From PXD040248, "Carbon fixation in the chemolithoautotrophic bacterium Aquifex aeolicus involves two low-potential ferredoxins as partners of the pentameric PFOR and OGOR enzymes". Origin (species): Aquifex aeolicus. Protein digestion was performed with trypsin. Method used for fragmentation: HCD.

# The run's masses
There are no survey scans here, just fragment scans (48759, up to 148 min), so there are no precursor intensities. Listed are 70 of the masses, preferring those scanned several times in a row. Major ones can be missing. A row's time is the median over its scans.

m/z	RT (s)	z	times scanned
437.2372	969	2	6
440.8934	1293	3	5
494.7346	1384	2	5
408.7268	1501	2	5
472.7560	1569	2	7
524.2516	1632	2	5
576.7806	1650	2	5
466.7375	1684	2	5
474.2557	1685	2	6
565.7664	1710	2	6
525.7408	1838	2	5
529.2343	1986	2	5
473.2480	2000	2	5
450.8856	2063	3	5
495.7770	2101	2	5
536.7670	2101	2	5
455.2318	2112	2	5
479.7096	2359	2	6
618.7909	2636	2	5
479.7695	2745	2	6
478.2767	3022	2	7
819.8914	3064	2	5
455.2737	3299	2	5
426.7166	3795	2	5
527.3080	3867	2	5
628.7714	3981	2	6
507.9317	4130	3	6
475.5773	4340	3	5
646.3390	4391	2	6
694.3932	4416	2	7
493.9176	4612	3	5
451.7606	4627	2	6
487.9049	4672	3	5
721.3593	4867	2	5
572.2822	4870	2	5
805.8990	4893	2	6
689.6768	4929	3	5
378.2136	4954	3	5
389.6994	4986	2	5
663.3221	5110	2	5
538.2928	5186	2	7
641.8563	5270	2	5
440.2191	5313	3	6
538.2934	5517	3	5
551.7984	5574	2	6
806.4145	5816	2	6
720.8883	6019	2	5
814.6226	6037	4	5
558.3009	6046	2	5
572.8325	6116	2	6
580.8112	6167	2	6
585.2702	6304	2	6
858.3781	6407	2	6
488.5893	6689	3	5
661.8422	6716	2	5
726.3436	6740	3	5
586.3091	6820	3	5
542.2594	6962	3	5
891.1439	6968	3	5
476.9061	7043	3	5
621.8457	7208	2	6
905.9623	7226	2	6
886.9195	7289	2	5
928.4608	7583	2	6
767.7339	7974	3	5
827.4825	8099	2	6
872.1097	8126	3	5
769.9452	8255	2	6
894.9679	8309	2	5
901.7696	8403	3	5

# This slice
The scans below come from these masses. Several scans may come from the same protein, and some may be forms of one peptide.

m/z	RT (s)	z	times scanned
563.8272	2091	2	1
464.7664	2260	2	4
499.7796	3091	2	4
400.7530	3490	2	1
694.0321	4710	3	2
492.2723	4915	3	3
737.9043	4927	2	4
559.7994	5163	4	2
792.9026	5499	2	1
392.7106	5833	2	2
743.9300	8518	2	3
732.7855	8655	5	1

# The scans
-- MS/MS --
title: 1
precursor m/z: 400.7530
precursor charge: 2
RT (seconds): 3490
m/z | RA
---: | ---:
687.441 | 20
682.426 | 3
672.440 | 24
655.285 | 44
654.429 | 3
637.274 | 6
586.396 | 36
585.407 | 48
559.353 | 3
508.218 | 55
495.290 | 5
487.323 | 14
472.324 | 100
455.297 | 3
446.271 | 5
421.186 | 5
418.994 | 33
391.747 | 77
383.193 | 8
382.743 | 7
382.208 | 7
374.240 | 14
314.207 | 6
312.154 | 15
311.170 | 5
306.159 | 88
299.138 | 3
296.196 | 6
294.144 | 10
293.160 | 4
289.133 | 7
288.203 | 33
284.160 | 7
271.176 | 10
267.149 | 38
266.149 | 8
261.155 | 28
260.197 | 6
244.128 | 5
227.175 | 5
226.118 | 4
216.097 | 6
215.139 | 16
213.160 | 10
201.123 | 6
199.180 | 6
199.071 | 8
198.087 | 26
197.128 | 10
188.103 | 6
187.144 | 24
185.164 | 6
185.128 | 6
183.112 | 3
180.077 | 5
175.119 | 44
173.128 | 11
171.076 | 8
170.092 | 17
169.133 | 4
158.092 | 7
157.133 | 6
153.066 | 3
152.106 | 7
Peak labels: {"472.32": "y(4)", "391.75": "parent-H2O 2+", "585.41": "y(5)", "175.12": "y(1)", "288.20": "y(2)", "198.09": "b(2)-H2O", "672.44": "y(6)", "312.15": "b(3)-NH3", "173.13": "int(SI-CO)", "271.18": "y(2)-NH3", "383.19": "b(4)-NH3", "199.07": "b(2)-NH3", "158.09": "y(1)-NH3", "382.21": "b(4)-H2O", "185.13": "int(IA)", "201.12": "int(SI)", "188.10": "a(2)", "157.13": "int(IA-CO)", "199.18": "int(IL-CO)", "216.10": "b(2)", "311.17": "b(3)-H2O", "495.29": "b(5)-H2O", "227.18": "int(IL)", "654.43": "y(6)-H2O", "455.30": "y(4)-NH3", "183.11": "int(SI-H2O)"}
Best candidate: QSIAILR [very high, 99%]
Source protein: Large ribosomal subunit protein uL22 (rplV, O66436)

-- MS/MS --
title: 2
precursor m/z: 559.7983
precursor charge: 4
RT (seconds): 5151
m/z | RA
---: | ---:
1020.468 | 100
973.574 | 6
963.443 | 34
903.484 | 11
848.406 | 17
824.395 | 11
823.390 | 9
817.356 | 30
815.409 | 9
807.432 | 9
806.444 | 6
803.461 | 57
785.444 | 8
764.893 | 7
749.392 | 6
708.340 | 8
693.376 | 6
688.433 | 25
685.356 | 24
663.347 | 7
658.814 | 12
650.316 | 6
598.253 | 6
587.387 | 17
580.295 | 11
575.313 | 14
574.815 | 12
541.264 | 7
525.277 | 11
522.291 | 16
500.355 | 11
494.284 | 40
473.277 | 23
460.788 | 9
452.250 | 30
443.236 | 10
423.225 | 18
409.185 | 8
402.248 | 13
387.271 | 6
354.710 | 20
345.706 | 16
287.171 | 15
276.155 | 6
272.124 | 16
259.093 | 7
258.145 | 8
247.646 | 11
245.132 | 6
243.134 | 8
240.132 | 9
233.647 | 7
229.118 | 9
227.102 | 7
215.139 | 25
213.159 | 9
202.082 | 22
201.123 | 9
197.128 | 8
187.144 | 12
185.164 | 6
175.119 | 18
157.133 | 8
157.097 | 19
Peak labels: {"494.28": "b(4)", "817.36": "y(7)", "354.71": "b(6) 2+", "345.71": "b(6)-H2O 2+", "402.25": "b(7)-H2O 2+", "658.81": "y(11) 2+", "247.65": "b(4) 2+", "815.41": "y(14) 2+", "460.79": "b(8) 2+", "708.34": "y(12) 2+", "409.19": "y(7) 2+", "764.89": "y(13) 2+", "259.09": "y(2)-H2O"}
Best candidate: RLSHITIVLEEKPEGKEEE [high, 90%]
Source protein: Large ribosomal subunit protein uL22 (rplV, O66436)
Probably co-isolated: VGDYYVFEK [z=2] - b(2) 157.10, b(3) 272.12, y(2) 276.16, y(3) 423.23, y(4) 522.29, b(5) 598.25, y(5) 685.36, y(7) 963.44, y(8) 1020.47

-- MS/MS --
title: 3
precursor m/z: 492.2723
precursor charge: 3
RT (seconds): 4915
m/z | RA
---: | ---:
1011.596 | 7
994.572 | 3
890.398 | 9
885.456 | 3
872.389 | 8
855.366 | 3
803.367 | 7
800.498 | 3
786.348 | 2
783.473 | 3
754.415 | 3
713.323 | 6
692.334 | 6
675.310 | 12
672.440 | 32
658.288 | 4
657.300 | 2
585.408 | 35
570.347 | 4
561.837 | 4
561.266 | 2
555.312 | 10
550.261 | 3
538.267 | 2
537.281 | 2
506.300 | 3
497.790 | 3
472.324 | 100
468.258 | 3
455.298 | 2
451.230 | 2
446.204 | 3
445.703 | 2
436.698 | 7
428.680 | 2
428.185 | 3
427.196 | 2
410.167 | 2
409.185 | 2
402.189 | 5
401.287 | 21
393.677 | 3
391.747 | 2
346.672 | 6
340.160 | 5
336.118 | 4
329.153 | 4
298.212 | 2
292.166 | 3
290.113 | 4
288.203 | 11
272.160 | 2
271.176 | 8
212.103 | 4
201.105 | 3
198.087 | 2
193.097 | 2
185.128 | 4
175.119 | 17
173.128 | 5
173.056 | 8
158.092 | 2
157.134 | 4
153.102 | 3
Relative to scan 1, the neutral mass is about 674.30 Da heavier. The peaks in common include that scan's y(1), y(2), y(4), y(5) and y(6). Shifted by that mass: scan 1's b(2) to 890.40 (b(8) here).
Peak labels: {"472.32": "y(4)", "585.41": "y(5)", "672.44": "y(6)", "401.29": "y(3)", "175.12": "y(1)", "675.31": "b(6)", "288.20": "y(2)", "890.40": "b(8)", "872.39": "b(8)-H2O", "271.18": "y(2)-NH3", "173.06": "b(2)", "803.37": "b(7)", "1011.60": "y(9)", "436.70": "b(8)-H2O 2+", "340.16": "int(PNQ)", "402.19": "b(7) 2+", "336.12": "b(3)", "157.13": "int(IA-CO)", "212.10": "int(PN)", "570.35": "y(10) 2+", "561.84": "y(10)-NH3 2+", "329.15": "b(6)-H2O 2+", "658.29": "b(6)-NH3", "185.13": "int(IA)", "994.57": "y(9)-NH3", "468.26": "int(KPNQ)", "497.79": "y(9)-NH3 2+", "783.47": "y(7)-NH3", "292.17": "int(YK)", "506.30": "y(9) 2+", "446.20": "b(4)-H2O", "393.68": "b(7)-NH3 2+", "800.50": "y(7)", "455.30": "y(4)-NH3", "158.09": "y(1)-NH3", "391.75": "y(7)-H2O 2+", "427.20": "int(PNQS)", "445.70": "b(8) 2+", "561.27": "b(5)", "786.35": "b(7)-NH3", "272.16": "int(SIA)", "298.21": "int(IAI)", "657.30": "b(6)-H2O"}
Best candidate: DGYKPNQSIAILR [very high, 99%]
Source protein: Large ribosomal subunit protein uL22 (rplV, O66436)

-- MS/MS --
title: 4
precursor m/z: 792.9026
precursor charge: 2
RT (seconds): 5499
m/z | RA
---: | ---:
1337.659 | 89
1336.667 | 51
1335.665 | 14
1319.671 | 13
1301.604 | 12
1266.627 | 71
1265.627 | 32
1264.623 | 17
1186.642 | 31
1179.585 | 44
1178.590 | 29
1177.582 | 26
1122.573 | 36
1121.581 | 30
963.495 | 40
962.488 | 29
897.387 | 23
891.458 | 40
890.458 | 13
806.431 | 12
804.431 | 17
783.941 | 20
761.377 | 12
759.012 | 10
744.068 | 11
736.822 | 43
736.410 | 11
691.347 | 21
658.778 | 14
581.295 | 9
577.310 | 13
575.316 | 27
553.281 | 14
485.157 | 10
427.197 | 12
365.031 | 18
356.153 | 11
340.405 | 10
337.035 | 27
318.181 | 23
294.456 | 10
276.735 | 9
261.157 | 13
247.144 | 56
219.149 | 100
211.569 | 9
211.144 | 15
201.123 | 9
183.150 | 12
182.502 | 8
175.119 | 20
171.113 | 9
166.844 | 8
Peak labels: -
Best candidate: no peptide assigned

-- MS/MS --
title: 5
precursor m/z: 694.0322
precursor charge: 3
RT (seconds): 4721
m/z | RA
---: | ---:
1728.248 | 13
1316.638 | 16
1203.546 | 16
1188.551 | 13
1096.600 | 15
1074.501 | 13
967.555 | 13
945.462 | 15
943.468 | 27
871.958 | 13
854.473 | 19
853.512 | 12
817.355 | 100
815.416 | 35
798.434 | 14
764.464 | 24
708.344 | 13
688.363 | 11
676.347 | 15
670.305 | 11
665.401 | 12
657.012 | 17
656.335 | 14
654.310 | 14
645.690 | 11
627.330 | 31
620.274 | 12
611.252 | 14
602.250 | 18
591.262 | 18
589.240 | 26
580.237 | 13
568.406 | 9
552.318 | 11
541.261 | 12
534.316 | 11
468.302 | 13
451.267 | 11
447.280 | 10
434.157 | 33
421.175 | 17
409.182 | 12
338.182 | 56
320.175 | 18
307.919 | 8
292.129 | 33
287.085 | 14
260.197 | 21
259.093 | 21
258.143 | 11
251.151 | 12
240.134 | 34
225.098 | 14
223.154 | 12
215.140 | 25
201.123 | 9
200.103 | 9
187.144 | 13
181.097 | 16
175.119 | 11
Against scan 2, this peptide measures about 156.09 Da lighter. The peaks in common include scan 2's y(7), y(7) 2+, y(12) 2+ and y(14) 2+.
Peak labels: {"817.36": "y(7)", "338.18": "b(3)", "815.42": "y(14) 2+", "627.33": "y(16) 3+", "764.46": "b(7)", "259.09": "y(2)-H2O", "320.18": "b(3)-H2O", "591.26": "y(5)", "1316.64": "y(11)", "1203.55": "y(10)", "945.46": "y(8)", "656.34": "y(17) 3+", "708.34": "y(12) 2+", "1074.50": "y(9)", "871.96": "y(15) 2+", "541.26": "int(PEGKE)", "665.40": "b(6)", "409.18": "y(7) 2+", "552.32": "b(5)", "451.27": "b(4)", "670.31": "int(PEGKEE)", "688.36": "parent-NH3 3+", "201.12": "b(2)"}
Best candidate: LSHITIVLEEKPEGKEEE [very high, 99%]
Source protein: Large ribosomal subunit protein uL22 (rplV, O66436)

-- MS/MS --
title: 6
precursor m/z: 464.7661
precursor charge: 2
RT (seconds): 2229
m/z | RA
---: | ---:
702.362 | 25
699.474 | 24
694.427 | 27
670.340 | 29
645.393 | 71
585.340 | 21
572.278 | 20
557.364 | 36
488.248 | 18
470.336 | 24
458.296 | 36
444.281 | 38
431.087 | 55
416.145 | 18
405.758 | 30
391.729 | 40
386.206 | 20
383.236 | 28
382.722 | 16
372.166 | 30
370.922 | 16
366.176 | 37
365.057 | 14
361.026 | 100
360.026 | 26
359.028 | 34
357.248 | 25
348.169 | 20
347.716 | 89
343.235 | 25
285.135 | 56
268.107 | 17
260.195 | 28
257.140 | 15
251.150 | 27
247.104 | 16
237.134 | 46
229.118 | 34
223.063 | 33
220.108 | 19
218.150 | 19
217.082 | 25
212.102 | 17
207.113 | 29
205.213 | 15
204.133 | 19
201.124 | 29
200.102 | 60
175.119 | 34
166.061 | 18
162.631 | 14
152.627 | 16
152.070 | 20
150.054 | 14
Peak labels: {"347.72": "y(6) 2+", "444.28": "y(4)", "557.36": "y(5)", "372.17": "b(3)", "207.11": "a(2)", "383.24": "y(7) 2+", "260.20": "y(2)", "694.43": "y(6)", "357.25": "y(3)", "572.28": "b(5)"}
Best candidate: YAHISPLK [very high, 99%]
Source protein: Large ribosomal subunit protein uL22 (rplV, O66436)

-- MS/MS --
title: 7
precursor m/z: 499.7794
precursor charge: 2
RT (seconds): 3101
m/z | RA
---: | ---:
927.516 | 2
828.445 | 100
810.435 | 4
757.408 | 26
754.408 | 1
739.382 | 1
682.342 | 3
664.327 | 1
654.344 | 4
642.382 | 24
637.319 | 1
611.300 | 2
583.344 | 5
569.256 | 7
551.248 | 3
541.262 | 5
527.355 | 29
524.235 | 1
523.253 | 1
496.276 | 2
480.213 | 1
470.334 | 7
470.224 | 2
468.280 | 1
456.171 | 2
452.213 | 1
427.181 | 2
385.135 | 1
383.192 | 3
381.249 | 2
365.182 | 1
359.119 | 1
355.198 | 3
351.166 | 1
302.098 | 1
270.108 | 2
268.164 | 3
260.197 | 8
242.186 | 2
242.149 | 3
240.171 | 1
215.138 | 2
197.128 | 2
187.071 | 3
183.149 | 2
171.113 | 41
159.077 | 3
Peak labels: {"828.45": "y(8)", "171.11": "b(2)", "527.36": "y(5)", "757.41": "y(7)", "642.38": "y(6)", "260.20": "y(2)", "470.33": "y(4)", "810.44": "y(8)-H2O", "242.15": "b(3)", "268.16": "int(GPI)", "187.07": "int(AD)", "159.08": "int(AD-CO)", "383.19": "int(DGPI)", "927.52": "y(9)", "381.25": "int(GPIL)", "242.19": "y(2)-H2O", "270.11": "int(DGP)", "302.10": "int(ADD)", "385.14": "int(DDGP)", "359.12": "int(ADDG)"}
Best candidate: AVADDGPILK [very high, 99%]
Source protein: Large ribosomal subunit protein uL22 (rplV, O66436)

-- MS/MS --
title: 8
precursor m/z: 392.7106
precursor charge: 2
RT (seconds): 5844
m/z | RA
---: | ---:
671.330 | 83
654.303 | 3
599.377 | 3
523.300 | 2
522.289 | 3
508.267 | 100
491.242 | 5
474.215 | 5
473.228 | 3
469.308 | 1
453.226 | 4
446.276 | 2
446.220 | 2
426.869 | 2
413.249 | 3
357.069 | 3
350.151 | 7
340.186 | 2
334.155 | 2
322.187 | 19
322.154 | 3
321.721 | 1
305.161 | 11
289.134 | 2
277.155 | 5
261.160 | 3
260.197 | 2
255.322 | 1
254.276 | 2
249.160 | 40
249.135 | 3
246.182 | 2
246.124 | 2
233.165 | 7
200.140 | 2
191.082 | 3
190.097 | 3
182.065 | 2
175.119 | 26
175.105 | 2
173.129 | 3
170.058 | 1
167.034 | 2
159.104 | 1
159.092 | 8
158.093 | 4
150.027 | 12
Peak labels: -
Best candidate: unknown

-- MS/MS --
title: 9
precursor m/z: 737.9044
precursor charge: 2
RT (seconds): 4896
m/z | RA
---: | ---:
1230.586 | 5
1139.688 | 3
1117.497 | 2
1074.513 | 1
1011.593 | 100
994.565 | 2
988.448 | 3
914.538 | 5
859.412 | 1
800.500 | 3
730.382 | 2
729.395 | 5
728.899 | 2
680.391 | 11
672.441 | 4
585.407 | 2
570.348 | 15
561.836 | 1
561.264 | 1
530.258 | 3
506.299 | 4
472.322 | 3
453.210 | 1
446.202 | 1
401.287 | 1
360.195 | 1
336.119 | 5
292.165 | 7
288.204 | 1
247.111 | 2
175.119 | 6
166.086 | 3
The same neutral mass as scan 3, in a different charge state and at about the same time. Recurring here: that scan's y(3), y(4), y(5), y(6), y(7), y(9), y(9) 2+ and y(10) 2+.
Peak labels: {"1011.59": "y(9)", "570.35": "y(10) 2+", "680.39": "y(12) 2+", "292.17": "int(YK)", "175.12": "y(1)", "914.54": "y(8)", "729.40": "parent-NH3 2+", "336.12": "b(3)", "672.44": "y(6)", "506.30": "y(9) 2+", "800.50": "y(7)", "472.32": "y(4)", "1139.69": "y(10)", "728.90": "parent-H2O 2+", "994.57": "y(9)-NH3", "585.41": "y(5)", "288.20": "y(2)", "1074.51": "b(10)", "401.29": "y(3)", "561.84": "y(10)-NH3 2+", "446.20": "b(4)-H2O", "561.26": "b(5)"}
Best candidate: DGYKPNQSIAILR [very high, 99%]
Source protein: Large ribosomal subunit protein uL22 (rplV, O66436)

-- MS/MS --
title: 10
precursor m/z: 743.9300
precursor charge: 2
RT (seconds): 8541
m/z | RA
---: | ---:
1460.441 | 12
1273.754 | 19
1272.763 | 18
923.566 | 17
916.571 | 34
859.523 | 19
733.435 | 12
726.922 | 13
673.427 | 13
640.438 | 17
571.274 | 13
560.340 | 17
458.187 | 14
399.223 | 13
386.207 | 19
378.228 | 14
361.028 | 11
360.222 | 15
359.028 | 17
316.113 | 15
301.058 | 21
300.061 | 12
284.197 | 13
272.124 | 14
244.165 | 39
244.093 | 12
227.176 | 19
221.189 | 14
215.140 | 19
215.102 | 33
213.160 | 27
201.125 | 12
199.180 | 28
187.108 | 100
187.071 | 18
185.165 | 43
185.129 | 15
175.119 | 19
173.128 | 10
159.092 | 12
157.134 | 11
Peak labels: {"187.11": "a(2)", "244.17": "y(2)", "215.10": "b(2)", "1272.76": "y(12)", "640.44": "y(6)", "458.19": "b(5)", "272.12": "b(3)", "571.27": "b(6)", "284.20": "int(LAV)", "244.09": "int(GDA)"}
Best candidate: DVGDALYLLAVIPK [high, 90%]
Source protein: Large ribosomal subunit protein uL22 (rplV, O66436)

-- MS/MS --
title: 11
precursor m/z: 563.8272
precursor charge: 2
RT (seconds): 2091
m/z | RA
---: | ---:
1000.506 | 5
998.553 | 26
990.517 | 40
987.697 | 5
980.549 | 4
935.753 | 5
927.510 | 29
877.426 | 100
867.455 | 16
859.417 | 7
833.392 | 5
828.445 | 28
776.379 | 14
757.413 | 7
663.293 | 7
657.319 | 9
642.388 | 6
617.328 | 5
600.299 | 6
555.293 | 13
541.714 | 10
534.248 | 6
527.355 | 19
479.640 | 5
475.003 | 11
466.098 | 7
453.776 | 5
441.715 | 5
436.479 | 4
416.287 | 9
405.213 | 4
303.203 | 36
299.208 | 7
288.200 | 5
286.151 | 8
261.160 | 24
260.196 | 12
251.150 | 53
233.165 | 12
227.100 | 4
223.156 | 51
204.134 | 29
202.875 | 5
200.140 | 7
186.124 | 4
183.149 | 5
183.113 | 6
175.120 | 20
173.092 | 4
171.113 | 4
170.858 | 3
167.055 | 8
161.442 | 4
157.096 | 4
Compared with scan 7, the neutral mass is about 128.10 Da heavier. The peaks in common include scan 7's y(2), y(5), y(6), y(7), y(8) and y(9). Shifted by that mass: that scan's b(2) to 299.21 (b(3) here).
Peak labels: {"927.51": "y(9)", "828.45": "y(8)", "998.55": "y(10)", "527.36": "y(5)", "867.46": "b(9)", "260.20": "y(2)", "657.32": "b(7)", "757.41": "y(7)", "200.14": "b(2)", "299.21": "b(3)", "600.30": "b(6)", "183.11": "b(2)-NH3", "642.39": "y(6)", "980.55": "b(10)"}
Best candidate: KAVADDGPILK [very high, 99%]
Source protein: Large ribosomal subunit protein uL22 (rplV, O66436)
Probably co-isolated: HLTLEETER [z=2] - y(1) 175.12, b(2) 251.15, y(4) 534.25, y(5) 663.29, y(6) 776.38, y(7) 877.43, y(8) 990.52

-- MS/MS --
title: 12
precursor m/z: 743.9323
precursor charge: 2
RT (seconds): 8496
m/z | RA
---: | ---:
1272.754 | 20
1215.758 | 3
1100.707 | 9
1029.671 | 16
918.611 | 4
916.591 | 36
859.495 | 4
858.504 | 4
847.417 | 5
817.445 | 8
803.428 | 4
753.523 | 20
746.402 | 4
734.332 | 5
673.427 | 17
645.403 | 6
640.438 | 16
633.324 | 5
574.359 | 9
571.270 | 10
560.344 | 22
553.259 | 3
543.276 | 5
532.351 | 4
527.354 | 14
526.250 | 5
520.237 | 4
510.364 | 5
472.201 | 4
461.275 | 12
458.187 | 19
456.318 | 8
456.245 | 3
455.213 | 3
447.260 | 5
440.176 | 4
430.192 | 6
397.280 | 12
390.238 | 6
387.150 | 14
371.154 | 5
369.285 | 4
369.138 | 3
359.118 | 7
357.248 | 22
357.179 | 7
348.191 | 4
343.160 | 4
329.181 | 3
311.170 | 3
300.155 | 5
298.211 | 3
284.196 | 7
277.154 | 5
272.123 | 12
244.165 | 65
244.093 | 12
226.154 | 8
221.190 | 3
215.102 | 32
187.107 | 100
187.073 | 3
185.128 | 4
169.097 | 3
The same precursor as scan 10. Recurring here: that scan's b(2), b(3), b(5), b(6), y(2), y(6) and y(12).
Peak labels: {"187.11": "a(2)", "244.17": "y(2)", "916.59": "y(8)", "215.10": "b(2)", "357.25": "y(3)", "753.52": "y(7)", "1272.75": "y(12)", "458.19": "b(5)", "640.44": "y(6)", "1029.67": "y(9)", "527.35": "y(5)", "387.15": "b(4)", "244.09": "int(GDA)", "461.28": "int(ALYL)", "272.12": "b(3)", "397.28": "int(LLAV)", "571.27": "b(6)", "1100.71": "y(10)", "456.32": "y(4)", "226.15": "y(2)-H2O", "284.20": "int(LAV)", "357.18": "int(GDAL)", "430.19": "a(5)", "390.24": "int(LYL)", "300.16": "int(DAL)", "847.42": "b(8)", "543.28": "a(6)", "734.33": "b(7)", "277.15": "int(LY)", "440.18": "b(5)-H2O", "343.16": "int(VGDA)", "348.19": "int(ALY)", "185.13": "int(AL)", "298.21": "int(LLA)", "369.14": "b(4)-H2O", "187.07": "int(DA)", "553.26": "b(6)-H2O"}
Best candidate: DVGDALYLLAVIPK [very high, 99%]
Source protein: Large ribosomal subunit protein uL22 (rplV, O66436)

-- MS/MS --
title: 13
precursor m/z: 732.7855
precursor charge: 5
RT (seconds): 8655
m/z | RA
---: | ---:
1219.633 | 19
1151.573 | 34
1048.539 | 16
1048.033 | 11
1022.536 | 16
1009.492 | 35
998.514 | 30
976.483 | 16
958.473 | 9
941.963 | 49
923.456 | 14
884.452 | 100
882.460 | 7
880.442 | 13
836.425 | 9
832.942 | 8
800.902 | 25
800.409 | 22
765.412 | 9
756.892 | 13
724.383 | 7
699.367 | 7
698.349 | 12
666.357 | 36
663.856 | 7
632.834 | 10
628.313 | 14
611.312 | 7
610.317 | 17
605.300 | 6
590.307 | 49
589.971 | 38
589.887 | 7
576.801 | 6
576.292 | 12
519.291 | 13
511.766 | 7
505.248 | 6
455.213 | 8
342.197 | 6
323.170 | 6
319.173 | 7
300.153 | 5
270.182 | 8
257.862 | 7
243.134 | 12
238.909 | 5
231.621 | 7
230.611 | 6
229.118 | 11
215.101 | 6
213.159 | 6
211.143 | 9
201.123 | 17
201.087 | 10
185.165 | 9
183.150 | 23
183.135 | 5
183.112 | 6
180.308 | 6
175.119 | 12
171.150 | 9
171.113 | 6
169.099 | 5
Peak labels: -
Best candidate: not identified

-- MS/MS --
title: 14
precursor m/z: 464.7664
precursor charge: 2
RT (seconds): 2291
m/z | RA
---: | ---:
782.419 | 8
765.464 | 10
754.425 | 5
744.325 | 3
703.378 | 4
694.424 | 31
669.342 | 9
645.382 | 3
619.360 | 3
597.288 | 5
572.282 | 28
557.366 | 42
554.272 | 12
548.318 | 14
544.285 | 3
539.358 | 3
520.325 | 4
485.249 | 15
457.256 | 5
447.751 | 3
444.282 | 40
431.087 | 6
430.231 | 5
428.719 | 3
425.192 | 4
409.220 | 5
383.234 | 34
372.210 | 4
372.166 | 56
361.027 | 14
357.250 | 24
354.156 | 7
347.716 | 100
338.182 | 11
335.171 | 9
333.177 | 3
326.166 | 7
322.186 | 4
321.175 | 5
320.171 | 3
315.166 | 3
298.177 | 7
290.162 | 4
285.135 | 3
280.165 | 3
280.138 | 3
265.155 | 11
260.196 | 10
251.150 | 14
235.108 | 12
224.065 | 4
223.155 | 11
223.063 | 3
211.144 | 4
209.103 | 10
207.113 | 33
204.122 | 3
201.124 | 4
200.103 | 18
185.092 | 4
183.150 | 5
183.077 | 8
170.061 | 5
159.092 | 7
The same precursor as scan 6. The peaks in common include scan 6's b(5), y(2), y(3), y(4), y(5), y(6), y(6) 2+ and y(7) 2+.
Peak labels: {"347.72": "y(6) 2+", "372.17": "b(3)", "557.37": "y(5)", "444.28": "y(4)", "383.23": "y(7) 2+", "207.11": "a(2)", "694.42": "y(6)", "572.28": "b(5)", "357.25": "y(3)", "485.25": "b(4)", "251.15": "int(HI)", "235.11": "b(2)", "554.27": "b(5)-H2O", "223.16": "int(HI-CO)", "338.18": "int(HIS)", "765.46": "y(7)", "209.10": "int(AH)", "260.20": "y(2)", "335.17": "b(6) 2+", "782.42": "b(7)", "354.16": "b(3)-H2O", "326.17": "b(6)-H2O 2+", "298.18": "int(ISP)", "183.15": "int(PL-CO)", "754.43": "a(7)", "409.22": "int(AHIS)", "457.26": "a(4)", "322.19": "int(AHI)", "211.14": "int(PL)", "201.12": "int(IS)", "185.09": "int(SP)", "544.29": "a(5)", "280.17": "int(ISP-H2O)", "539.36": "y(5)-H2O", "320.17": "int(HIS-H2O)"}
Best candidate: YAHISPLK [very high, 99%]
Source protein: Large ribosomal subunit protein uL22 (rplV, O66436)

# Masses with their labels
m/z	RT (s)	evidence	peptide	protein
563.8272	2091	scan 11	KAVADDGPILK	rplV
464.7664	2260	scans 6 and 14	YAHISPLK	rplV
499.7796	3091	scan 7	AVADDGPILK	rplV
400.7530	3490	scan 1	QSIAILR	rplV
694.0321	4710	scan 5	LSHITIVLEEKPEGKEEE	rplV
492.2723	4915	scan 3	DGYKPNQSIAILR	rplV
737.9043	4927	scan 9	DGYKPNQSIAILR	rplV
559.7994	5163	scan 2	RLSHITIVLEEKPEGKEEE	rplV
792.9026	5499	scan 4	no label	-
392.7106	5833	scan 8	no label	-
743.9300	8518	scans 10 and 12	DVGDALYLLAVIPK	rplV
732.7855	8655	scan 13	no label	-

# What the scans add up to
- Scans 1, 2, 3, 5, 6, 7, 9, 10, 11, 12 and 14: 8 peptides of Large ribosomal subunit protein uL22 (rplV, O66436). These scans cover residues 13-33, 45-58, 89-99 and 115-133 of its 133 residues.